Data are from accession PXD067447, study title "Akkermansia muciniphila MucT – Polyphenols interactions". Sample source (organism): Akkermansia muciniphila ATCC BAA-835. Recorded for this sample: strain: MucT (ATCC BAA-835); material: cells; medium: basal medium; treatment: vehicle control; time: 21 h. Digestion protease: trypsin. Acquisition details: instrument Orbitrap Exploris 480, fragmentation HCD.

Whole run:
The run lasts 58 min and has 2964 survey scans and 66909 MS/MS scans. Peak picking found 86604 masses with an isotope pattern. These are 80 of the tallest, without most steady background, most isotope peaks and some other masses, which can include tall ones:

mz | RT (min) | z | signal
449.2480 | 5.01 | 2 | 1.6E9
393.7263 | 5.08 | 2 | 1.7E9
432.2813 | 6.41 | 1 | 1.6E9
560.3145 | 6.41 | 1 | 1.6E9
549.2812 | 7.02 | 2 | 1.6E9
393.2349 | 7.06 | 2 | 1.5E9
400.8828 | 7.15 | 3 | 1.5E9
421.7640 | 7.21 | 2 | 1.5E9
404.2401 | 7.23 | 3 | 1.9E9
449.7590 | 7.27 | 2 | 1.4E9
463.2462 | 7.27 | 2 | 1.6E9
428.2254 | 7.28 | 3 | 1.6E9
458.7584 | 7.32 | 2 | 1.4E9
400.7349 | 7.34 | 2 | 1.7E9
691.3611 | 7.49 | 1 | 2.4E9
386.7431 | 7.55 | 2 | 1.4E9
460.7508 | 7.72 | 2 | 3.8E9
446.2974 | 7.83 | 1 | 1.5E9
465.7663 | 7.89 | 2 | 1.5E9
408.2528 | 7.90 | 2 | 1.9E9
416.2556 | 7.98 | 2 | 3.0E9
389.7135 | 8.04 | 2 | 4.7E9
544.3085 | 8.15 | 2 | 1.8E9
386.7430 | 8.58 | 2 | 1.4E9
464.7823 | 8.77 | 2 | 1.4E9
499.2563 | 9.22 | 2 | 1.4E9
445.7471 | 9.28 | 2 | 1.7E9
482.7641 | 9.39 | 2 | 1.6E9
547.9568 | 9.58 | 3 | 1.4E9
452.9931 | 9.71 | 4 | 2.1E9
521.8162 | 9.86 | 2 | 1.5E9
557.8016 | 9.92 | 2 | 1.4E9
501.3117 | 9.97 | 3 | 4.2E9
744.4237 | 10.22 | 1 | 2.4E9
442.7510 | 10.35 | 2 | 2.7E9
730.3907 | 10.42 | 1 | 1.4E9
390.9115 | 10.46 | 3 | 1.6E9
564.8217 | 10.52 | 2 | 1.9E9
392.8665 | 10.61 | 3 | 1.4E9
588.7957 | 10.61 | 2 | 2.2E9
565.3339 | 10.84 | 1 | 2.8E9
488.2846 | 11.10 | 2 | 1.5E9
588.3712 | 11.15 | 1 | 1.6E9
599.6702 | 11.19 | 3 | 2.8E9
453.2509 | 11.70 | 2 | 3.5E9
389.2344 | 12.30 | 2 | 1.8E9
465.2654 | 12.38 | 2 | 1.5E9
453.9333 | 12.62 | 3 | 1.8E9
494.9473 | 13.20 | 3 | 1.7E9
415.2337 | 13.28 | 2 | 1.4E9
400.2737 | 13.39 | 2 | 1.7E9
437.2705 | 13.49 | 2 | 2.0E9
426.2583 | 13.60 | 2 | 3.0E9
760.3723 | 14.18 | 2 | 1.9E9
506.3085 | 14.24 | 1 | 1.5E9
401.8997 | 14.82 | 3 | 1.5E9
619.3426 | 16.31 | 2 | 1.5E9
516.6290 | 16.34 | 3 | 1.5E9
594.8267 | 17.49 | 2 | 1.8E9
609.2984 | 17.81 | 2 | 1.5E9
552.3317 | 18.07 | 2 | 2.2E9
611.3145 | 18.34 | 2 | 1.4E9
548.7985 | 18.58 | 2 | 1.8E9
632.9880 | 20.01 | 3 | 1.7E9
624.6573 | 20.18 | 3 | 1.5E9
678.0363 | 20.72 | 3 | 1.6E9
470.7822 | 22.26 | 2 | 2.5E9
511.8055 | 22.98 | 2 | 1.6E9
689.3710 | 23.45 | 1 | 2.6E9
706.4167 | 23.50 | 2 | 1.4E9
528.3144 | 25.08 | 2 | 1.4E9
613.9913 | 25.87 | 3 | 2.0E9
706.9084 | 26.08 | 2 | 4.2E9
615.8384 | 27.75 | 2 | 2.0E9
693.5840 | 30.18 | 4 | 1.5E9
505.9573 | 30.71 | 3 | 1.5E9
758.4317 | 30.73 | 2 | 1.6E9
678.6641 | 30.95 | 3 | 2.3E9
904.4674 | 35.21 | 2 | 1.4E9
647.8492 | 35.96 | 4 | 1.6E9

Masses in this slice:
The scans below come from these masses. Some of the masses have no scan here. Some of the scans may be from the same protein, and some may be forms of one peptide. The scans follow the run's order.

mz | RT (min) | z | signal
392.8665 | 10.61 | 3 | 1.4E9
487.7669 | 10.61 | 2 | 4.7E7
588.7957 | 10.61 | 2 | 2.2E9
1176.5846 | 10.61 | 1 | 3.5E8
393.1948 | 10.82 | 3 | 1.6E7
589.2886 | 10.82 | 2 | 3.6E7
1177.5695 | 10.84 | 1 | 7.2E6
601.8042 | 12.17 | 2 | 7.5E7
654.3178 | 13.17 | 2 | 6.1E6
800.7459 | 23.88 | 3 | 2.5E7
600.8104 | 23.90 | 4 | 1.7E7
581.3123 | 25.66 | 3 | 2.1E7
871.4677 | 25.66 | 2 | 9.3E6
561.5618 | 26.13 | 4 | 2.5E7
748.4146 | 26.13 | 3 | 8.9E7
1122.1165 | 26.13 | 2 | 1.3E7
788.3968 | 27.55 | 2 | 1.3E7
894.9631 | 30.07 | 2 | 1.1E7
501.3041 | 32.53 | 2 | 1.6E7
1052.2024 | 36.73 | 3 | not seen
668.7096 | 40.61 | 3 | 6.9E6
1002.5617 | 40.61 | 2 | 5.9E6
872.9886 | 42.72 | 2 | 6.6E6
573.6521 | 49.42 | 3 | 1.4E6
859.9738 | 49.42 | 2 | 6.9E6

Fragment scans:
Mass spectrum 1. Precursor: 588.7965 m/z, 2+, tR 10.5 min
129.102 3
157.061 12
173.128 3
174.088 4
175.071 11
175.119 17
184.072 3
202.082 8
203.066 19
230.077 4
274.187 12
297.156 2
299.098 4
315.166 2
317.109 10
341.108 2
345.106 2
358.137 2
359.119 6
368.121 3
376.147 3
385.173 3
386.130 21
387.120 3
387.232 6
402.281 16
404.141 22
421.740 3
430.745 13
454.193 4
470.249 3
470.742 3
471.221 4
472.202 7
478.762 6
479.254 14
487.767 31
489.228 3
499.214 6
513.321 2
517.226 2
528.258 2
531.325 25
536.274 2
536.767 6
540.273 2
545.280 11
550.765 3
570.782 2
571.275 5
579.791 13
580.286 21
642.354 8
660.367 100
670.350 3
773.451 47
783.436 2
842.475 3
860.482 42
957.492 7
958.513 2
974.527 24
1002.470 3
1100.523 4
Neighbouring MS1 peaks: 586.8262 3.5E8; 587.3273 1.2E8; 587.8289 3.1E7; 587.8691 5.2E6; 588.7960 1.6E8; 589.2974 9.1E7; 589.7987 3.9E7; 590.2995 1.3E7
Proposed sequence: SDNSIEEKVR
Probability correct: 99%
Assigned peaks:
129.102 3 n/a
157.061 12 n/a
173.128 3 n/a
174.088 4 int(NS-CO)
175.071 11 a2
175.119 17 y1
184.072 3 int(NS-H2O)
202.082 8 int(NS)
203.066 19 b2
230.077 4 int(DN)
274.187 12 y2
297.156 2 int(NSI-H2O)
299.098 4 b3-H2O
315.166 2 int(NSI)
317.109 10 b3
341.108 2 n/a
345.106 2 n/a
358.137 2 n/a
359.119 6 n/a
368.121 3 n/a
376.147 3 a4
385.173 3 n/a
386.130 21 b4-H2O
387.120 3 n/a
387.232 6 y6 2+
402.281 16 y3
404.141 22 b4
421.740 3 y7-H2O 2+
430.745 13 y7 2+
454.193 4 n/a
470.249 3 n/a
470.742 3 n/a
471.221 4 n/a
472.202 7 n/a
478.762 6 y8-H2O 2+
479.254 14 y8-NH3 2+
487.767 31 y8 2+
489.228 3 a5
499.214 6 b5-H2O
513.321 2 n/a
517.226 2 b5
528.258 2 n/a
531.325 25 y4
536.274 2 y9-H2O 2+
536.767 6 y9-NH3 2+
540.273 2 n/a
545.280 11 y9 2+
550.765 3 n/a
570.782 2 n/a
571.275 5 n/a
579.791 13 parent-H2O 2+
580.286 21 parent-NH3 2+
642.354 8 y5-H2O
660.367 100 y5
670.350 3 n/a
773.451 47 y6
783.436 2 n/a
842.475 3 y7-H2O
860.482 42 y7
957.492 7 y8-NH3
958.513 2 n/a
974.527 24 y8
1002.470 3 b9
1100.523 4 n/a

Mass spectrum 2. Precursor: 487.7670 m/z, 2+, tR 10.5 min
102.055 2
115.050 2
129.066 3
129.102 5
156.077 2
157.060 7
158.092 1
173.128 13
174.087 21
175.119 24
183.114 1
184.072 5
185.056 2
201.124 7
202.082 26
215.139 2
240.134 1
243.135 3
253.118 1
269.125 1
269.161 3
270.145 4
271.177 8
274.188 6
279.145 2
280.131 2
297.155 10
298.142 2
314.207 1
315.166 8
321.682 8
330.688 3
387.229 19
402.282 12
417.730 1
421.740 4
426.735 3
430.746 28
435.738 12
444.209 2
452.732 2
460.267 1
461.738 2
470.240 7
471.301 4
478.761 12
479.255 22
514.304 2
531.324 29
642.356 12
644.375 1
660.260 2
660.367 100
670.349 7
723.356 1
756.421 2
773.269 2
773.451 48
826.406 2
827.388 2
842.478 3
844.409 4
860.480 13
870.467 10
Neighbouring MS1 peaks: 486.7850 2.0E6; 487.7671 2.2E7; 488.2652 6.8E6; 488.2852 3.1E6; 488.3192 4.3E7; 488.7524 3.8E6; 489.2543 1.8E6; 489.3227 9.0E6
Compared with scan 1, the neutral mass is about 202.06 Da lighter. The two peak together, so the shorter may have broken off the longer in the ion source. Recurring here: that scan's y2, y3, y4, y5, y6, y6 2+, y7 and y7 2+. Shifted by that mass: scan 1's b4 to 202.082 (b2 here), b5 to 315.166 (b3 here).
Proposed sequence: NSIEEKVR
Probability correct: 99%
Assigned peaks:
102.055 2 imm E
115.050 2 n/a
129.066 3 n/a
129.102 5 n/a
156.077 2 n/a
157.060 7 n/a
158.092 1 y1-NH3
173.128 13 int(SI-CO)
174.087 21 a2
175.119 24 y1
183.114 1 int(SI-H2O)
184.072 5 b2-H2O
185.056 2 b2-NH3
201.124 7 int(SI)
202.082 26 b2
215.139 2 int(IE-CO)
240.134 1 n/a
243.135 3 int(IE)
253.118 1 n/a
269.125 1 n/a
269.161 3 n/a
270.145 4 n/a
271.177 8 n/a
274.188 6 y2
279.145 2 n/a
280.131 2 n/a
297.155 10 b3-H2O
298.142 2 b3-NH3
314.207 1 n/a
315.166 8 b3
321.682 8 y5-H2O 2+
330.688 3 y5 2+
387.229 19 y6 2+
402.282 12 y3
417.730 1 n/a
421.740 4 y7-H2O 2+
426.735 3 n/a
430.746 28 y7 2+
435.738 12 n/a
444.209 2 b4
452.732 2 n/a
460.267 1 n/a
461.738 2 n/a
470.240 7 n/a
471.301 4 n/a
478.761 12 parent-H2O 2+
479.255 22 parent-NH3 2+
514.304 2 n/a
531.324 29 y4
642.356 12 y5-H2O
644.375 1 n/a
660.260 2 n/a
660.367 100 y5
670.349 7 n/a
723.356 1 n/a
756.421 2 y6-NH3
773.269 2 n/a
773.451 48 y6
826.406 2 n/a
827.388 2 n/a
842.478 3 y7-H2O
844.409 4 n/a
860.480 13 y7
870.467 10 n/a

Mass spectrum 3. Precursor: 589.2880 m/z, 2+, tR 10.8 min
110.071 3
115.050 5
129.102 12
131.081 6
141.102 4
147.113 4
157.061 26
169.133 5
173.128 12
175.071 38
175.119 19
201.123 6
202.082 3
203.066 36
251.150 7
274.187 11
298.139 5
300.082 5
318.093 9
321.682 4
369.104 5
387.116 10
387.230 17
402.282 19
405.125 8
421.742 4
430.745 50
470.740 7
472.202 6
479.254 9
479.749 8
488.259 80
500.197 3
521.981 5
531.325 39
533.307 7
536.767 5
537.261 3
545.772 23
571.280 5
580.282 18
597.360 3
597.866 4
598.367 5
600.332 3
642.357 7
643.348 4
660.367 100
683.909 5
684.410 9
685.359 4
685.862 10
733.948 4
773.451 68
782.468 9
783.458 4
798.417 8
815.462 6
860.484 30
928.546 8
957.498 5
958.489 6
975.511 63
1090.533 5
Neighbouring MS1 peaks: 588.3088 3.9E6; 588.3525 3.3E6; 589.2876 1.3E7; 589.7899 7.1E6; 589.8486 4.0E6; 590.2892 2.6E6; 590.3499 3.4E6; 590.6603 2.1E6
Against scan 1, this peptide measures about 0.98 Da heavier. The peaks in common include that scan's y2, y3, y4, y5, y6, y6 2+, y7 and y7 2+. Shifted by that mass, divided by the ion's charge: scan 1's b3 to 318.093, b4 to 405.125, y8 to 975.511, y8 2+ to 488.259, y9 2+ to 545.772.
Proposed sequence: SDN[+0.9840]SIEEKVR
Probability correct: 99%
Assigned peaks:
110.071 3 n/a
115.050 5 n/a
129.102 12 n/a
131.081 6 n/a
141.102 4 n/a
147.113 4 n/a
157.061 26 n/a
169.133 5 n/a
173.128 12 int(SI-CO)
175.071 38 a2
175.119 19 y1
201.123 6 int(SI)
202.082 3 n/a
203.066 36 b2
251.150 7 n/a
274.187 11 y2
298.139 5 n/a
300.082 5 b3-H2O
318.093 9 b3
321.682 4 y5-H2O 2+
369.104 5 n/a
387.116 10 b4-H2O
387.230 17 y6 2+
402.282 19 y3
405.125 8 b4
421.742 4 y7-H2O 2+
430.745 50 y7 2+
470.740 7 n/a
472.202 6 n/a
479.254 9 y8-H2O 2+
479.749 8 y8-NH3 2+
488.259 80 y8 2+
500.197 3 b5-H2O
521.981 5 n/a
531.325 39 y4
533.307 7 n/a
536.767 5 y9-H2O 2+
537.261 3 y9-NH3 2+
545.772 23 y9 2+
571.280 5 n/a
580.282 18 parent-H2O 2+
597.360 3 n/a
597.866 4 n/a
598.367 5 n/a
600.332 3 n/a
642.357 7 y5-H2O
643.348 4 n/a
660.367 100 y5
683.909 5 n/a
684.410 9 n/a
685.359 4 n/a
685.862 10 n/a
733.948 4 n/a
773.451 68 y6
782.468 9 n/a
783.458 4 n/a
798.417 8 n/a
815.462 6 n/a
860.484 30 y7
928.546 8 n/a
957.498 5 y8-H2O
958.489 6 y8-NH3
975.511 63 y8
1090.533 5 y9

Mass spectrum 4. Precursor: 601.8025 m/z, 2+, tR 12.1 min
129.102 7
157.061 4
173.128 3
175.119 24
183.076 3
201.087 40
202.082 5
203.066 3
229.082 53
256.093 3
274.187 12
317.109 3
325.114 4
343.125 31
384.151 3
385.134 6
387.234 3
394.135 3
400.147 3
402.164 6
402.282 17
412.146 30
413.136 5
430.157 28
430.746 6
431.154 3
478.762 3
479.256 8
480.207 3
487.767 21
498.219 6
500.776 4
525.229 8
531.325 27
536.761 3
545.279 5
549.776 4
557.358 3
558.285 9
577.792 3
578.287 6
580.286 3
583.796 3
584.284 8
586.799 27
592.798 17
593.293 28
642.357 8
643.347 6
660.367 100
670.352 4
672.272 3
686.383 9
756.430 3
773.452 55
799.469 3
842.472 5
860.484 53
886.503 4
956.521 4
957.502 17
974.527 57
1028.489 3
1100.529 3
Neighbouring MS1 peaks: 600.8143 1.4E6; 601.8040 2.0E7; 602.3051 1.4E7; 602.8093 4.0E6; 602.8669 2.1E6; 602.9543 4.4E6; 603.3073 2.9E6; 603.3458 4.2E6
Compared with scan 1, this peptide measures about 26.01 Da heavier. Recurring here: scan 1's y5, y6, y6 2+, y7, y7 2+, y8, y8 2+ and y9 2+. Shifted by that mass: scan 1's b2 to 229.082, b3 to 343.125, b4 to 430.157, b9 to 1028.489.
Proposed sequence: [+26.0157]-SDNSIEEKVR
Probability correct: 80%
Could also be: other (prob. 20%)
Assigned peaks:
129.102 7 n/a
157.061 4 n/a
173.128 3 n/a
175.119 24 y1
183.076 3 n/a
201.087 40 a2
202.082 5 int(NS)
203.066 3 n/a
229.082 53 b2
256.093 3 n/a
274.187 12 y2
317.109 3 int(DNS)
325.114 4 b3-H2O
343.125 31 b3
384.151 3 n/a
385.134 6 n/a
387.234 3 y6 2+
394.135 3 n/a
400.147 3 n/a
402.164 6 a4
402.282 17 y3
412.146 30 b4-H2O
413.136 5 n/a
430.157 28 b4
430.746 6 y7 2+
431.154 3 n/a
478.762 3 y8-H2O 2+
479.256 8 y8-NH3 2+
480.207 3 n/a
487.767 21 y8 2+
498.219 6 n/a
500.776 4 n/a
525.229 8 b5-H2O
531.325 27 y4
536.761 3 y9-NH3 2+
545.279 5 y9 2+
549.776 4 n/a
557.358 3 n/a
558.285 9 n/a
577.792 3 n/a
578.287 6 n/a
580.286 3 n/a
583.796 3 n/a
584.284 8 n/a
586.799 27 n/a
592.798 17 parent-H2O 2+
593.293 28 parent-NH3 2+
642.357 8 y5-H2O
643.347 6 y5-NH3
660.367 100 y5
670.352 4 n/a
672.272 3 n/a
686.383 9 n/a
756.430 3 y6-NH3
773.452 55 y6
799.469 3 n/a
842.472 5 y7-H2O
860.484 53 y7
886.503 4 n/a
956.521 4 y8-H2O
957.502 17 y8-NH3
974.527 57 y8
1028.489 3 b9
1100.529 3 n/a

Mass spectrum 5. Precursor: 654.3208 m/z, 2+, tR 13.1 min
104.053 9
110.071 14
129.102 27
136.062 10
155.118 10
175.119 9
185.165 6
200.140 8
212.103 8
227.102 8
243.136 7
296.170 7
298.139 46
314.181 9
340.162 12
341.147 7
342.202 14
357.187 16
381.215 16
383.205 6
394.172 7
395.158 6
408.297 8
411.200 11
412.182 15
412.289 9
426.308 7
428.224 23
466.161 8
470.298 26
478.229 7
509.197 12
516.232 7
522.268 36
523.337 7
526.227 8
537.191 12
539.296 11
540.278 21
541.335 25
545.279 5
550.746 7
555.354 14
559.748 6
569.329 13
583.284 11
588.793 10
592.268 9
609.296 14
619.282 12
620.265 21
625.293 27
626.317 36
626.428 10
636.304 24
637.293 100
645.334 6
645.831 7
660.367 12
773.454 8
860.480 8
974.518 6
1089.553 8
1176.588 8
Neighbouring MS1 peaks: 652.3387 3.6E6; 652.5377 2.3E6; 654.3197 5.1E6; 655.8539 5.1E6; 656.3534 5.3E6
Relative to scan 1, this peptide measures about 131.05 Da heavier. Shared peaks include scan 1's y1, y5, y6, y7, y8 and y9 2+.
Proposed sequence: MSDNSIEEKVR
Probability correct: 90%
Assigned peaks:
104.053 9 imm M
110.071 14 n/a
129.102 27 n/a
136.062 10 n/a
155.118 10 n/a
175.119 9 y1
185.165 6 n/a
200.140 8 n/a
212.103 8 n/a
227.102 8 n/a
243.136 7 n/a
296.170 7 n/a
298.139 46 n/a
314.181 9 n/a
340.162 12 n/a
341.147 7 n/a
342.202 14 n/a
357.187 16 n/a
381.215 16 n/a
383.205 6 n/a
394.172 7 n/a
395.158 6 n/a
408.297 8 n/a
411.200 11 n/a
412.182 15 n/a
412.289 9 n/a
426.308 7 n/a
428.224 23 n/a
466.161 8 n/a
470.298 26 n/a
478.229 7 n/a
509.197 12 n/a
516.232 7 n/a
522.268 36 n/a
523.337 7 n/a
526.227 8 n/a
537.191 12 n/a
539.296 11 n/a
540.278 21 n/a
541.335 25 n/a
545.279 5 y9 2+
550.746 7 n/a
555.354 14 n/a
559.748 6 n/a
569.329 13 n/a
583.284 11 n/a
588.793 10 y10 2+
592.268 9 n/a
609.296 14 n/a
619.282 12 n/a
620.265 21 n/a
625.293 27 n/a
626.317 36 n/a
626.428 10 n/a
636.304 24 n/a
637.293 100 n/a
645.334 6 n/a
645.831 7 n/a
660.367 12 y5
773.454 8 y6
860.480 8 y7
974.518 6 y8
1089.553 8 y9
1176.588 8 y10

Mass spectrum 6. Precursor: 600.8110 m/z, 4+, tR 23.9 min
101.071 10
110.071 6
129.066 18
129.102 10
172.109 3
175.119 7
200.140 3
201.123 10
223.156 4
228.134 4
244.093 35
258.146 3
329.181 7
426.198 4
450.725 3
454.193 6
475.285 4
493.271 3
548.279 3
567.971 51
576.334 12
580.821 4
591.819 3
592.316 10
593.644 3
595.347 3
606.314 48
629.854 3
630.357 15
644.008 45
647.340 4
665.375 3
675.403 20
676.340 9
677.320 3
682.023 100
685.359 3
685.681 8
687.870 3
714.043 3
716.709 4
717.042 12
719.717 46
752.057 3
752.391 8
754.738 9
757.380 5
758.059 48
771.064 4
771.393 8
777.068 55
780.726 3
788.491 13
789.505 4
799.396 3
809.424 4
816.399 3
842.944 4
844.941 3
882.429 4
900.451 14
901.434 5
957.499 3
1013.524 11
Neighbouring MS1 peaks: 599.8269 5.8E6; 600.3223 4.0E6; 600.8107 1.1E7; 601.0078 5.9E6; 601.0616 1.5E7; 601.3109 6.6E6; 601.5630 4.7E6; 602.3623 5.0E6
Proposed sequence: AGDLNIDGNRDVTLIRETNGTR
Probability correct: 99%
Assigned peaks:
101.071 10 a2
110.071 6 n/a
129.066 18 b2
129.102 10 n/a
172.109 3 n/a
175.119 7 y1
200.140 3 int(LN-CO)
201.123 10 int(VT)
223.156 4 n/a
228.134 4 int(LN)
244.093 35 b3
258.146 3 n/a
329.181 7 n/a
426.198 4 n/a
450.725 3 n/a
454.193 6 b5-NH3
475.285 4 n/a
493.271 3 n/a
548.279 3 y5
567.971 51 y15 3+
576.334 12 n/a
580.821 4 y10 2+
591.819 3 n/a
592.316 10 n/a
593.644 3 n/a
595.347 3 n/a
606.314 48 y16 3+
629.854 3 n/a
630.357 15 y11 2+
644.008 45 y17 3+
647.340 4 n/a
665.375 3 n/a
675.403 20 n/a
676.340 9 n/a
677.320 3 y6
682.023 100 y18 3+
685.359 3 n/a
685.681 8 n/a
687.870 3 y12 2+
714.043 3 n/a
716.709 4 n/a
717.042 12 n/a
719.717 46 y19 3+
752.057 3 n/a
752.391 8 n/a
754.738 9 n/a
757.380 5 n/a
758.059 48 y20 3+
771.064 4 n/a
771.393 8 n/a
777.068 55 y21 3+
780.726 3 n/a
788.491 13 n/a
789.505 4 n/a
799.396 3 n/a
809.424 4 n/a
816.399 3 y7-NH3
842.944 4 y15-NH3 2+
844.941 3 n/a
882.429 4 n/a
900.451 14 y16-NH3 2+
901.434 5 n/a
957.499 3 n/a
1013.524 11 y18-H2O 2+

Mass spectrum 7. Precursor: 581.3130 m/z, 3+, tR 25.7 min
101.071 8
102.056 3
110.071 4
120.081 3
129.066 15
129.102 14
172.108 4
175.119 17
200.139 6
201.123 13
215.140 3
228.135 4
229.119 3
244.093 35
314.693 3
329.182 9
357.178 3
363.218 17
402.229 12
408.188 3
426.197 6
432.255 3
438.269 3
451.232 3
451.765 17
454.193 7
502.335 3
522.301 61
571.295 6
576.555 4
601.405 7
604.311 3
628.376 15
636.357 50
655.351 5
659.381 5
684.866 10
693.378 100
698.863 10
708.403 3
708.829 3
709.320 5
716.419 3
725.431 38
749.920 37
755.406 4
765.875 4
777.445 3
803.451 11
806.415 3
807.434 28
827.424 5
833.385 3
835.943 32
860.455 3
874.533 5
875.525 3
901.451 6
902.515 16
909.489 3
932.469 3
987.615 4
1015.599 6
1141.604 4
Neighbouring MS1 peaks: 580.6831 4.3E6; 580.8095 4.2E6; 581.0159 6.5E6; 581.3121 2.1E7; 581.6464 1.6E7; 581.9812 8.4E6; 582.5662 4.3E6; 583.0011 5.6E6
Compared with scan 6, the neutral mass is about 658.30 Da lighter. Shared peaks include that scan's b2, b3 and y1.
Proposed sequence: AGDLNIDGNRDVTLIR
Probability correct: 99%
Assigned peaks:
101.071 8 a2
102.056 3 n/a
110.071 4 n/a
120.081 3 n/a
129.066 15 b2
129.102 14 n/a
172.108 4 n/a
175.119 17 y1
200.139 6 int(LN-CO)
201.123 13 int(VT)
215.140 3 int(TL)
228.135 4 int(LN)
229.119 3 int(DL)
244.093 35 b3
314.693 3 n/a
329.182 9 a4
357.178 3 b4
363.218 17 n/a
402.229 12 n/a
408.188 3 n/a
426.197 6 n/a
432.255 3 n/a
438.269 3 n/a
451.232 3 n/a
451.765 17 n/a
454.193 7 b5-NH3
502.335 3 y4
522.301 61 y9 2+
571.295 6 n/a
576.555 4 n/a
601.405 7 y5
604.311 3 n/a
628.376 15 n/a
636.357 50 y11 2+
655.351 5 n/a
659.381 5 n/a
684.866 10 y12-NH3 2+
693.378 100 y12 2+
698.863 10 n/a
708.403 3 n/a
708.829 3 n/a
709.320 5 n/a
716.419 3 n/a
725.431 38 n/a
749.920 37 y13 2+
755.406 4 n/a
765.875 4 n/a
777.445 3 n/a
803.451 11 n/a
806.415 3 n/a
807.434 28 y14 2+
827.424 5 y15-NH3 2+
833.385 3 n/a
835.943 32 y15 2+
860.455 3 n/a
874.533 5 n/a
875.525 3 n/a
901.451 6 n/a
902.515 16 n/a
909.489 3 n/a
932.469 3 n/a
987.615 4 n/a
1015.599 6 n/a
1141.604 4 y10-NH3

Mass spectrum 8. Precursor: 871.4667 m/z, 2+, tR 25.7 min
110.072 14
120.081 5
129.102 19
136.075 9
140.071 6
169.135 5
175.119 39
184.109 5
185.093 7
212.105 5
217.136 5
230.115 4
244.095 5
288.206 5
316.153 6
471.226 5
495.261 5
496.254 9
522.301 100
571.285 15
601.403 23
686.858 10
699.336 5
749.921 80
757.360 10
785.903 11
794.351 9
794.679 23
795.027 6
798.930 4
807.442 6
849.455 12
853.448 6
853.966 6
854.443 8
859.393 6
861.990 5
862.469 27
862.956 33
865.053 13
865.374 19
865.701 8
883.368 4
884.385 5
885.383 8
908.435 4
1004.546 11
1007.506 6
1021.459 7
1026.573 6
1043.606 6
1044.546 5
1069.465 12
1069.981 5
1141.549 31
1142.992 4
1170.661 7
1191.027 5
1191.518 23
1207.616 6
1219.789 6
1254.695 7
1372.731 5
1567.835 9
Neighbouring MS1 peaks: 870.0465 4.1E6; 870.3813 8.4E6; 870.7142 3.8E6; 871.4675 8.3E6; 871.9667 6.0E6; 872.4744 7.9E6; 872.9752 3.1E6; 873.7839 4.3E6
The same neutral mass as scan 7, in a different charge state and at about the same time. The peaks in common include scan 7's b3, y1, y5, y9 2+, y13 2+ and y14 2+.
Proposed sequence: AGDLNIDGNRDVTLIR
Probability correct: 90%
Assigned peaks:
110.072 14 n/a
120.081 5 n/a
129.102 19 n/a
136.075 9 n/a
140.071 6 n/a
169.135 5 n/a
175.119 39 y1
184.109 5 n/a
185.093 7 n/a
212.105 5 n/a
217.136 5 n/a
230.115 4 n/a
244.095 5 b3
288.206 5 y2
316.153 6 int(DVT)
471.226 5 b5
495.261 5 n/a
496.254 9 n/a
522.301 100 y9 2+
571.285 15 n/a
601.403 23 y5
686.858 10 n/a
699.336 5 b7
749.921 80 y13 2+
757.360 10 n/a
785.903 11 n/a
794.351 9 n/a
794.679 23 n/a
795.027 6 n/a
798.930 4 y14-NH3 2+
807.442 6 y14 2+
849.455 12 n/a
853.448 6 n/a
853.966 6 n/a
854.443 8 n/a
859.393 6 n/a
861.990 5 n/a
862.469 27 parent-H2O 2+
862.956 33 parent-NH3 2+
865.053 13 n/a
865.374 19 n/a
865.701 8 n/a
883.368 4 n/a
884.385 5 n/a
885.383 8 n/a
908.435 4 n/a
1004.546 11 n/a
1007.506 6 n/a
1021.459 7 n/a
1026.573 6 y9-NH3
1043.606 6 y9
1044.546 5 n/a
1069.465 12 n/a
1069.981 5 n/a
1141.549 31 b11
1142.992 4 n/a
1170.661 7 n/a
1191.027 5 n/a
1191.518 23 n/a
1207.616 6 n/a
1219.789 6 n/a
1254.695 7 y11-NH3
1372.731 5 n/a
1567.835 9 b15

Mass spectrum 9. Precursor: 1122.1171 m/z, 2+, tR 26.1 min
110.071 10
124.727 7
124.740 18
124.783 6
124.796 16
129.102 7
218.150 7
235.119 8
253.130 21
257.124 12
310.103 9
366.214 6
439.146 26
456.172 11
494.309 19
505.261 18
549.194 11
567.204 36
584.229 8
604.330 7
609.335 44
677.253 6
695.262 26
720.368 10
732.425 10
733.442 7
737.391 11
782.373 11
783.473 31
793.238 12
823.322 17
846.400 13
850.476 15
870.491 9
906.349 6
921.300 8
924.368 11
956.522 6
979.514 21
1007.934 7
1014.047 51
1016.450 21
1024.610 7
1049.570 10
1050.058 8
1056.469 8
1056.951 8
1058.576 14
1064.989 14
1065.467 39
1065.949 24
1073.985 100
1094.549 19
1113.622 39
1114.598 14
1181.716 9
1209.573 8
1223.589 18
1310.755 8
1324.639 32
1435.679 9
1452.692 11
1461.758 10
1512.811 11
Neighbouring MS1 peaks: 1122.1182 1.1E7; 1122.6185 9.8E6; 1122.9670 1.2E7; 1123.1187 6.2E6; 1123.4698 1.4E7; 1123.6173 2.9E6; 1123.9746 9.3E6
Proposed sequence: VRSIIVDQLGVESDKVTADAK
Probability correct: 90%
Assigned peaks:
110.071 10 n/a
124.727 7 n/a
124.740 18 n/a
124.783 6 n/a
124.796 16 n/a
129.102 7 y1-H2O
218.150 7 y2
235.119 8 n/a
253.130 21 n/a
257.124 12 n/a
310.103 9 n/a
366.214 6 n/a
439.146 26 n/a
456.172 11 n/a
494.309 19 n/a
505.261 18 y5
549.194 11 n/a
567.204 36 n/a
584.229 8 n/a
604.330 7 y6
609.335 44 n/a
677.253 6 n/a
695.262 26 n/a
720.368 10 n/a
732.425 10 y7
733.442 7 n/a
737.391 11 n/a
782.373 11 n/a
783.473 31 b7
793.238 12 n/a
823.322 17 n/a
846.400 13 n/a
850.476 15 n/a
870.491 9 n/a
906.349 6 n/a
921.300 8 n/a
924.368 11 n/a
956.522 6 n/a
979.514 21 n/a
1007.934 7 n/a
1014.047 51 n/a
1016.450 21 n/a
1024.610 7 b9
1049.570 10 n/a
1050.058 8 n/a
1056.469 8 n/a
1056.951 8 n/a
1058.576 14 n/a
1064.989 14 n/a
1065.467 39 n/a
1065.949 24 n/a
1073.985 100 n/a
1094.549 19 n/a
1113.622 39 n/a
1114.598 14 n/a
1181.716 9 n/a
1209.573 8 n/a
1223.589 18 n/a
1310.755 8 n/a
1324.639 32 n/a
1435.679 9 n/a
1452.692 11 n/a
1461.758 10 n/a
1512.811 11 n/a

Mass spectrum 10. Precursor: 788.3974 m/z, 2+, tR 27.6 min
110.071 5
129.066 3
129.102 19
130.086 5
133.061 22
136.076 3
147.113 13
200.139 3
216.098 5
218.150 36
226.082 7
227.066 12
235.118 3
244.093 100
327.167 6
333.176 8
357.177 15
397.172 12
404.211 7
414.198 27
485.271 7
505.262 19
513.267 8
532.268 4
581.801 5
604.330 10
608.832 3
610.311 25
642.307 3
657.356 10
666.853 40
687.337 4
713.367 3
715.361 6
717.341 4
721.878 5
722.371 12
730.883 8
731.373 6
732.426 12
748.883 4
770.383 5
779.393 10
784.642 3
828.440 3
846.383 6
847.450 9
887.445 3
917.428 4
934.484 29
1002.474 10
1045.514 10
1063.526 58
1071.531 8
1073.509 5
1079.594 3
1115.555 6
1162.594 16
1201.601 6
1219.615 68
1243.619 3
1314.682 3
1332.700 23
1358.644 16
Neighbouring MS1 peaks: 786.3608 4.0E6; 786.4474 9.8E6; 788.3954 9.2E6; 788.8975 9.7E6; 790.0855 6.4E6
Relative to scan 9, this peptide measures about 667.44 Da lighter. Shared peaks include scan 9's y2, y5, y6 and y7. Moved by the same mass: scan 9's b9 to 357.177 (b3 here).
Proposed sequence: DQLGVESDKVTADAK
Probability correct: 99%
Assigned peaks:
110.071 5 n/a
129.066 3 n/a
129.102 19 y1-H2O
130.086 5 y1-NH3
133.061 22 n/a
136.076 3 n/a
147.113 13 y1
200.139 3 y2-H2O
216.098 5 a2
218.150 36 y2
226.082 7 b2-H2O
227.066 12 b2-NH3
235.118 3 n/a
244.093 100 b2
327.167 6 n/a
333.176 8 y3
357.177 15 b3
397.172 12 b4-NH3
404.211 7 y4
414.198 27 b4
485.271 7 a5
505.262 19 y5
513.267 8 b5
532.268 4 y10 2+
581.801 5 y11 2+
604.330 10 y6
608.832 3 n/a
610.311 25 y12 2+
642.307 3 b6
657.356 10 n/a
666.853 40 y13 2+
687.337 4 n/a
713.367 3 n/a
715.361 6 n/a
717.341 4 n/a
721.878 5 y14-H2O 2+
722.371 12 y14-NH3 2+
730.883 8 y14 2+
731.373 6 n/a
732.426 12 y7
748.883 4 n/a
770.383 5 n/a
779.393 10 parent-H2O 2+
784.642 3 n/a
828.440 3 n/a
846.383 6 n/a
847.450 9 y8
887.445 3 n/a
917.428 4 n/a
934.484 29 y9
1002.474 10 n/a
1045.514 10 y10-H2O
1063.526 58 y10
1071.531 8 b10
1073.509 5 n/a
1079.594 3 n/a
1115.555 6 n/a
1162.594 16 y11
1201.601 6 y12-H2O
1219.615 68 y12
1243.619 3 b12
1314.682 3 y13-H2O
1332.700 23 y13
1358.644 16 b13

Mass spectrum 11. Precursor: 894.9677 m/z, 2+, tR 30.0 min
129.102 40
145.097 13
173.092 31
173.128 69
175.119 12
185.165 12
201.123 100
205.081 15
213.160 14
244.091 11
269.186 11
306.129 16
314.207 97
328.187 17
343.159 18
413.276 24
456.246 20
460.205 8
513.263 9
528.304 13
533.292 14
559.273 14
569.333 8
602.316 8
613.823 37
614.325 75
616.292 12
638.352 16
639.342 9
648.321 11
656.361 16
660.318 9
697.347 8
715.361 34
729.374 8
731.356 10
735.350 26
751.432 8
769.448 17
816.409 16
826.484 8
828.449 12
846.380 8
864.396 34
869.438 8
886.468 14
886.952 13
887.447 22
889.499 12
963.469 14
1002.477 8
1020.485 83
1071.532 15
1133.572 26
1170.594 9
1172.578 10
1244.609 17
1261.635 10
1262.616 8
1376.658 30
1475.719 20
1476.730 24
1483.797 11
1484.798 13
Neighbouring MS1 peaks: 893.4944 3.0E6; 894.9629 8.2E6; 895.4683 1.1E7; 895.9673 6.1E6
Proposed sequence: SIIVDQLGVESDKVTAD
Probability correct: 99%
Assigned peaks:
129.102 40 n/a
145.097 13 int(TA-CO)
173.092 31 int(TA)
173.128 69 a2
175.119 12 n/a
185.165 12 int(IV-CO)
201.123 100 b2
205.081 15 y2
213.160 14 int(IV)
244.091 11 int(DQ)
269.186 11 n/a
306.129 16 y3
314.207 97 b3
328.187 17 int(IVD)
343.159 18 int(VDQ)
413.276 24 b4
456.246 20 int(IVDQ)
460.205 8 int(ESDK)
513.263 9 n/a
528.304 13 b5
533.292 14 y5
559.273 14 n/a
569.333 8 n/a
602.316 8 n/a
613.823 37 n/a
614.325 75 n/a
616.292 12 n/a
638.352 16 b6-H2O
639.342 9 b6-NH3
648.321 11 y6
656.361 16 b6
660.318 9 n/a
697.347 8 n/a
715.361 34 n/a
729.374 8 n/a
731.356 10 n/a
735.350 26 y7
751.432 8 b7-H2O
769.448 17 b7
816.409 16 n/a
826.484 8 n/a
828.449 12 b16 2+
846.380 8 y8-H2O
864.396 34 y8
869.438 8 n/a
886.468 14 n/a
886.952 13 n/a
887.447 22 n/a
889.499 12 n/a
963.469 14 y9
1002.477 8 y10-H2O
1020.485 83 y10
1071.532 15 n/a
1133.572 26 y11
1170.594 9 n/a
1172.578 10 n/a
1244.609 17 y12-NH3
1261.635 10 y12
1262.616 8 n/a
1376.658 30 y13
1475.719 20 y14
1476.730 24 y14 iso1
1483.797 11 b14
1484.798 13 b14 iso1

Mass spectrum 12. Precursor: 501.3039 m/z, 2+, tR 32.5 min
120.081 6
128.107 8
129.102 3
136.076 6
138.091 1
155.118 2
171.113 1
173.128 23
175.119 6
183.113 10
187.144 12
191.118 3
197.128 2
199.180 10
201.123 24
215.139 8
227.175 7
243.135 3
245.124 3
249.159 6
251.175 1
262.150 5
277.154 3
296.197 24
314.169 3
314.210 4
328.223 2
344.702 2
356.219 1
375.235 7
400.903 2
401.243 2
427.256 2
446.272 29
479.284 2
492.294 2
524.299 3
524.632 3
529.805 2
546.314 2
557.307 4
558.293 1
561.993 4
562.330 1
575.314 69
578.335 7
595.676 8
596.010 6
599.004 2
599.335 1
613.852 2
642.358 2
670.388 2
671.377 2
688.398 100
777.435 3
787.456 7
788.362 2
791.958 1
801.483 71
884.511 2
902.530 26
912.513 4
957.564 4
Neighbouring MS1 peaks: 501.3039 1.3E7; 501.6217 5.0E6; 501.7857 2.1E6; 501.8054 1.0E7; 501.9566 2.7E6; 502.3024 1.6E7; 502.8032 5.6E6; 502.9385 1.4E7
Proposed sequence: VTILEAISR
Probability correct: 99%
Assigned peaks:
120.081 6 n/a
128.107 8 n/a
129.102 3 n/a
136.076 6 n/a
138.091 1 n/a
155.118 2 n/a
171.113 1 n/a
173.128 23 a2
175.119 6 y1
183.113 10 b2-H2O
187.144 12 int(TI-CO)
191.118 3 n/a
197.128 2 int(TI-H2O)
199.180 10 int(IL-CO)
201.123 24 b2
215.139 8 int(TI)
227.175 7 int(IL)
243.135 3 int(LE)
245.124 3 y2-NH3
249.159 6 n/a
251.175 1 n/a
262.150 5 y2
277.154 3 n/a
296.197 24 b3-H2O
314.169 3 int(LEA)
314.210 4 b3
328.223 2 int(TIL)
344.702 2 y6 2+
356.219 1 int(ILE)
375.235 7 y3
400.903 2 n/a
401.243 2 y7 2+
427.256 2 int(ILEA)
446.272 29 y4
479.284 2 n/a
492.294 2 parent-H2O 2+
524.299 3 n/a
524.632 3 n/a
529.805 2 n/a
546.314 2 n/a
557.307 4 y5-H2O
558.293 1 y5-NH3
561.993 4 n/a
562.330 1 n/a
575.314 69 y5
578.335 7 n/a
595.676 8 n/a
596.010 6 n/a
599.004 2 n/a
599.335 1 n/a
613.852 2 n/a
642.358 2 n/a
670.388 2 y6-H2O
671.377 2 y6-NH3
688.398 100 y6
777.435 3 n/a
787.456 7 n/a
788.362 2 n/a
791.958 1 n/a
801.483 71 y7
884.511 2 n/a
902.530 26 y8
912.513 4 n/a
957.564 4 n/a

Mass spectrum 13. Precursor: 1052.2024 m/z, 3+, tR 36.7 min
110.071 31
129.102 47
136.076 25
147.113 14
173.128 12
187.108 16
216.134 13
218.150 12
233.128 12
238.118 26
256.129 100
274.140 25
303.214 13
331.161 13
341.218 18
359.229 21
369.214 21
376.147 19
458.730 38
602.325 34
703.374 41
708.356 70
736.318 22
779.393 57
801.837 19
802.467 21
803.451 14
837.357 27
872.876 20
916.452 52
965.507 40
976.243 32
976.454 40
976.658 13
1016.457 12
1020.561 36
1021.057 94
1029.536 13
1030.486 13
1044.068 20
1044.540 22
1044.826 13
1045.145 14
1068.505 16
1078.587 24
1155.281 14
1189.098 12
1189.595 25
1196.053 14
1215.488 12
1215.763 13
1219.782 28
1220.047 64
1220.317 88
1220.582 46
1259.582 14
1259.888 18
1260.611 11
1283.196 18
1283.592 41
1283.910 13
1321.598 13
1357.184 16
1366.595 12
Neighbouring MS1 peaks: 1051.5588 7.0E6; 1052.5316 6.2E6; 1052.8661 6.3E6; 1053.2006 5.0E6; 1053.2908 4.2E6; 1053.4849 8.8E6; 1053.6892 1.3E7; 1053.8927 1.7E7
Proposed sequence: SKDLFTSPYYYIQQNDIIYVTPSDRK
Probability correct: 90%
Assigned peaks:
110.071 31 n/a
129.102 47 y1-H2O
136.076 25 imm Y
147.113 14 y1
173.128 12 n/a
187.108 16 n/a
216.134 13 b2
218.150 12 n/a
233.128 12 n/a
238.118 26 n/a
256.129 100 n/a
274.140 25 n/a
303.214 13 y2
331.161 13 b3
341.218 18 n/a
359.229 21 n/a
369.214 21 n/a
376.147 19 n/a
458.730 38 n/a
602.325 34 y5
703.374 41 y6
708.356 70 n/a
736.318 22 n/a
779.393 57 b7
801.837 19 n/a
802.467 21 n/a
803.451 14 n/a
837.357 27 n/a
872.876 20 n/a
916.452 52 n/a
965.507 40 y8
976.243 32 n/a
976.454 40 n/a
976.658 13 n/a
1016.457 12 n/a
1020.561 36 n/a
1021.057 94 n/a
1029.536 13 n/a
1030.486 13 b17-NH3 2+
1044.068 20 n/a
1044.540 22 n/a
1044.826 13 n/a
1045.145 14 n/a
1068.505 16 n/a
1078.587 24 y9
1155.281 14 n/a
1189.098 12 n/a
1189.595 25 n/a
1196.053 14 n/a
1215.488 12 n/a
1215.763 13 n/a
1219.782 28 n/a
1220.047 64 n/a
1220.317 88 n/a
1220.582 46 n/a
1259.582 14 n/a
1259.888 18 n/a
1260.611 11 n/a
1283.196 18 n/a
1283.592 41 n/a
1283.910 13 n/a
1321.598 13 n/a
1357.184 16 n/a
1366.595 12 n/a

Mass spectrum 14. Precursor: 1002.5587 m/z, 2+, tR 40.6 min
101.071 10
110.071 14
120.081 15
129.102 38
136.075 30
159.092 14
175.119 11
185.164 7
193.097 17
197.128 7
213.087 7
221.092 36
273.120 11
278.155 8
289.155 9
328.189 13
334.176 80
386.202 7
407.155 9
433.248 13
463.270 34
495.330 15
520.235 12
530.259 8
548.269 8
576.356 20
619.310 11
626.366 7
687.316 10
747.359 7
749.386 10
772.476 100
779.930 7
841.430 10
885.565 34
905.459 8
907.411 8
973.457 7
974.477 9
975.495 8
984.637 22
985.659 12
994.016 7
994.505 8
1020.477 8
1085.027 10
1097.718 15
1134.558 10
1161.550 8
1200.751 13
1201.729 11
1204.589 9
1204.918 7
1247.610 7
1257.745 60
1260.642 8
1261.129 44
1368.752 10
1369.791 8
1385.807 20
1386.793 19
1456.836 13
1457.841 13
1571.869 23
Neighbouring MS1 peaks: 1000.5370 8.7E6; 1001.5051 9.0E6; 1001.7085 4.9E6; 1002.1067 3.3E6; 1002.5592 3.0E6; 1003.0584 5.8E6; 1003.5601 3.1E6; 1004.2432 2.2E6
Proposed sequence: GYLVDAQGCIVLPVIGKMK
Probability correct: 99%
Assigned peaks:
101.071 10 imm Q
110.071 14 n/a
120.081 15 n/a
129.102 38 y1-H2O
136.075 30 imm Y
159.092 14 n/a
175.119 11 n/a
185.164 7 n/a
193.097 17 a2
197.128 7 int(PV)
213.087 7 n/a
221.092 36 b2
273.120 11 n/a
278.155 8 y2
289.155 9 n/a
328.189 13 int(LVD)
334.176 80 b3
386.202 7 n/a
407.155 9 n/a
433.248 13 b4
463.270 34 y4
495.330 15 int(PVIGK)
520.235 12 n/a
530.259 8 b5-H2O
548.269 8 b5
576.356 20 y5
619.310 11 b6
626.366 7 n/a
687.316 10 n/a
747.359 7 b7
749.386 10 n/a
772.476 100 y7
779.930 7 n/a
841.430 10 n/a
885.565 34 y8
905.459 8 n/a
907.411 8 b9
973.457 7 n/a
974.477 9 n/a
975.495 8 n/a
984.637 22 y9
985.659 12 n/a
994.016 7 n/a
994.505 8 n/a
1020.477 8 b10
1085.027 10 n/a
1097.718 15 y10
1134.558 10 n/a
1161.550 8 n/a
1200.751 13 n/a
1201.729 11 n/a
1204.589 9 n/a
1204.918 7 n/a
1247.610 7 n/a
1257.745 60 y12
1260.642 8 n/a
1261.129 44 n/a
1368.752 10 y13-NH3
1369.791 8 n/a
1385.807 20 y13
1386.793 19 n/a
1456.836 13 y14
1457.841 13 y14 iso1
1571.869 23 y15

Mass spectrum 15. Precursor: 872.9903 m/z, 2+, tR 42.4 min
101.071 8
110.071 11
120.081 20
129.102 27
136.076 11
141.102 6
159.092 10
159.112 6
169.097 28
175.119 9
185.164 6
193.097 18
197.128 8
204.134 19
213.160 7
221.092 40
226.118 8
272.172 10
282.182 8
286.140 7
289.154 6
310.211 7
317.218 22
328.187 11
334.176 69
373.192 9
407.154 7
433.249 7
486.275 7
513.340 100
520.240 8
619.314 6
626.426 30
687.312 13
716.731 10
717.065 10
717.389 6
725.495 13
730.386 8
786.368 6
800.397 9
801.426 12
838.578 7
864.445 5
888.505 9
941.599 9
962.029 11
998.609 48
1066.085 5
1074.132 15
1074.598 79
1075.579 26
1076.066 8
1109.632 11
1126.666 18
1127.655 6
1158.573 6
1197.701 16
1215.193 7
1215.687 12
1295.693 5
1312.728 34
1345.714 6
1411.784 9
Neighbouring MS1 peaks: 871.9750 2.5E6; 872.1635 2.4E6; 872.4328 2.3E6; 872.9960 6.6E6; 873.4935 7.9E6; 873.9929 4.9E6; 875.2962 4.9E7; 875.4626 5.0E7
Against scan 14, this peptide measures about 259.14 Da lighter. The peaks in common include scan 14's b2, b3, b4 and b6. Moved by the same mass: that scan's y4 to 204.134 (y2 here), y5 to 317.218 (y3 here), y7 to 513.340 (y5 here), y8 to 626.426 (y6 here), y9 to 725.495 (y7 here).
Proposed sequence: GYLVDAQGCIVLPVIGK
Probability correct: 99%
Assigned peaks:
101.071 8 imm Q
110.071 11 n/a
120.081 20 n/a
129.102 27 y1-H2O
136.076 11 imm Y
141.102 6 n/a
159.092 10 n/a
159.112 6 n/a
169.097 28 n/a
175.119 9 n/a
185.164 6 int(LV-CO)
193.097 18 a2
197.128 8 int(PV)
204.134 19 y2
213.160 7 int(LV)
221.092 40 b2
226.118 8 n/a
272.172 10 n/a
282.182 8 n/a
286.140 7 int(VDA)
289.154 6 n/a
310.211 7 int(VLP)
317.218 22 y3
328.187 11 int(LVD)
334.176 69 b3
373.192 9 int(GCIV)
407.154 7 n/a
433.249 7 b4
486.275 7 n/a
513.340 100 y5
520.240 8 n/a
619.314 6 b6
626.426 30 y6
687.312 13 n/a
716.731 10 n/a
717.065 10 n/a
717.389 6 n/a
725.495 13 y7
730.386 8 n/a
786.368 6 n/a
800.397 9 n/a
801.426 12 n/a
838.578 7 y8
864.445 5 n/a
888.505 9 n/a
941.599 9 n/a
962.029 11 n/a
998.609 48 y10
1066.085 5 n/a
1074.132 15 n/a
1074.598 79 n/a
1075.579 26 n/a
1076.066 8 n/a
1109.632 11 y11-NH3
1126.666 18 y11
1127.655 6 n/a
1158.573 6 n/a
1197.701 16 y12
1215.193 7 n/a
1215.687 12 n/a
1295.693 5 y13-NH3
1312.728 34 y13
1345.714 6 n/a
1411.784 9 y14

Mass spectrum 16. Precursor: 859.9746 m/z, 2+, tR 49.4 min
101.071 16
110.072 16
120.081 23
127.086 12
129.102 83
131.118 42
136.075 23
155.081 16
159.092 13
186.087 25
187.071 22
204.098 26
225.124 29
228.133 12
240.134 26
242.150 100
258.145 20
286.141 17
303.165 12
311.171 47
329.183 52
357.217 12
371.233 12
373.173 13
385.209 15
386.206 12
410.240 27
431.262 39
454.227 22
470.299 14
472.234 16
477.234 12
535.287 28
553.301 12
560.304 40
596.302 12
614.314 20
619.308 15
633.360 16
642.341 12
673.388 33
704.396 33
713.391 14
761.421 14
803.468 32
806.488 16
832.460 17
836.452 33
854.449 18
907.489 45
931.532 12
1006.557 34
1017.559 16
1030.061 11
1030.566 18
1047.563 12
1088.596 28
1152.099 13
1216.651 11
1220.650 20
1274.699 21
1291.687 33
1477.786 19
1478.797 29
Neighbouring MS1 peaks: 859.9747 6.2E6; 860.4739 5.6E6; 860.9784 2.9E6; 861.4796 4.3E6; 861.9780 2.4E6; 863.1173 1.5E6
Proposed sequence: LQSVADVVAYIEKVQG
Probability correct: 99%
Assigned peaks:
101.071 16 imm Q
110.072 16 n/a
120.081 23 n/a
127.086 12 n/a
129.102 83 n/a
131.118 42 n/a
136.075 23 imm Y
155.081 16 n/a
159.092 13 n/a
186.087 25 y2-H2O
187.071 22 y2-NH3
204.098 26 y2
225.124 29 b2-NH3
228.133 12 int(VQ)
240.134 26 int(EK-H2O)
242.150 100 b2
258.145 20 int(EK)
286.141 17 y3-NH3
303.165 12 y3
311.171 47 b3-H2O
329.183 52 b3
357.217 12 n/a
371.233 12 n/a
373.173 13 int(SVAD)
385.209 15 int(VADV)
386.206 12 int(QSVA)
410.240 27 b4-H2O
431.262 39 y4
454.227 22 n/a
470.299 14 int(IEKV)
472.234 16 n/a
477.234 12 int(AYIE)
535.287 28 n/a
553.301 12 n/a
560.304 40 y5
596.302 12 b6-H2O
614.314 20 b6
619.308 15 n/a
633.360 16 n/a
642.341 12 n/a
673.388 33 y6
704.396 33 n/a
713.391 14 n/a
761.421 14 n/a
803.468 32 n/a
806.488 16 n/a
832.460 17 n/a
836.452 33 y7
854.449 18 n/a
907.489 45 y8
931.532 12 n/a
1006.557 34 y9
1017.559 16 n/a
1030.061 11 n/a
1030.566 18 n/a
1047.563 12 n/a
1088.596 28 y10-NH3
1152.099 13 n/a
1216.651 11 n/a
1220.650 20 y11
1274.699 21 n/a
1291.687 33 y12
1477.786 19 y14
1478.797 29 y14 iso1

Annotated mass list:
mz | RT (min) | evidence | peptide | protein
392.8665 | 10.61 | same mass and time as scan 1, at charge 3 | SDNSIEEKVR | acpP
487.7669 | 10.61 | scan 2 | NSIEEKVR | acpP
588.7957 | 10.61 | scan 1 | SDNSIEEKVR | acpP
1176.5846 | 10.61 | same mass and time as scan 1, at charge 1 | SDNSIEEKVR | acpP
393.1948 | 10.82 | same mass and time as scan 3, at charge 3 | SDN[+0.9840]SIEEKVR | acpP
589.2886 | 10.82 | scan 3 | SDN[+0.9840]SIEEKVR | acpP
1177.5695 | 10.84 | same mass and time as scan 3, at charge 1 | SDN[+0.9840]SIEEKVR | acpP
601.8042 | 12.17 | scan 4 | [+26.0157]-SDNSIEEKVR (uncertain) | acpP, if the peptide is right
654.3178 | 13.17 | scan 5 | MSDNSIEEKVR | acpP
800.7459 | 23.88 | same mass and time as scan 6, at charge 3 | AGDLNIDGNRDVTLIRETNGTR | Polysaccharide export protein (B2UPB5)
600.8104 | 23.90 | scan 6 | AGDLNIDGNRDVTLIRETNGTR | Polysaccharide export protein (B2UPB5)
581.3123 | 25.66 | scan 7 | AGDLNIDGNRDVTLIR | Polysaccharide export protein (B2UPB5)
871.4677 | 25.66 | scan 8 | AGDLNIDGNRDVTLIR | Polysaccharide export protein (B2UPB5)
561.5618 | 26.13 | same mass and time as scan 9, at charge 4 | VRSIIVDQLGVESDKVTADAK | acpP
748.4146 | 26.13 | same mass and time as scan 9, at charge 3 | VRSIIVDQLGVESDKVTADAK | acpP
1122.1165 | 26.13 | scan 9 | VRSIIVDQLGVESDKVTADAK | acpP
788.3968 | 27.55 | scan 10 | DQLGVESDKVTADAK | acpP
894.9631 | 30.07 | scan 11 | SIIVDQLGVESDKVTAD | acpP
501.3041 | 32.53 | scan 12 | VTILEAISR | Polysaccharide export protein (B2UPB5)
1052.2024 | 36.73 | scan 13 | SKDLFTSPYYYIQQNDIIYVTPSDRK | Polysaccharide export protein (B2UPB5)
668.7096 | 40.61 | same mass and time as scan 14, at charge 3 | GYLVDAQGCIVLPVIGKMK | Polysaccharide export protein (B2UPB5)
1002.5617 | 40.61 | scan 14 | GYLVDAQGCIVLPVIGKMK | Polysaccharide export protein (B2UPB5)
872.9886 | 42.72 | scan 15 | GYLVDAQGCIVLPVIGK | Polysaccharide export protein (B2UPB5)
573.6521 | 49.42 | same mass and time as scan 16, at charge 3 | LQSVADVVAYIEKVQG | acpP
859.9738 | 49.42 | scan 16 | LQSVADVVAYIEKVQG | acpP

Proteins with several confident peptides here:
- Scans 1, 2, 3, 5, 9, 10, 11 and 16: 7 peptides of Acyl carrier protein (acpP, B2UQS2). These scans cover residues 1-30 and 65-80 of its 80 residues. Scan 4 may belong here too.
- Scans 6, 7, 8, 12, 13, 14 and 15: 6 peptides of Polysaccharide export protein (Amuc_2077, B2UPB5). These scans cover residues 93-111, 167-197 and 206-231 of its 260 residues.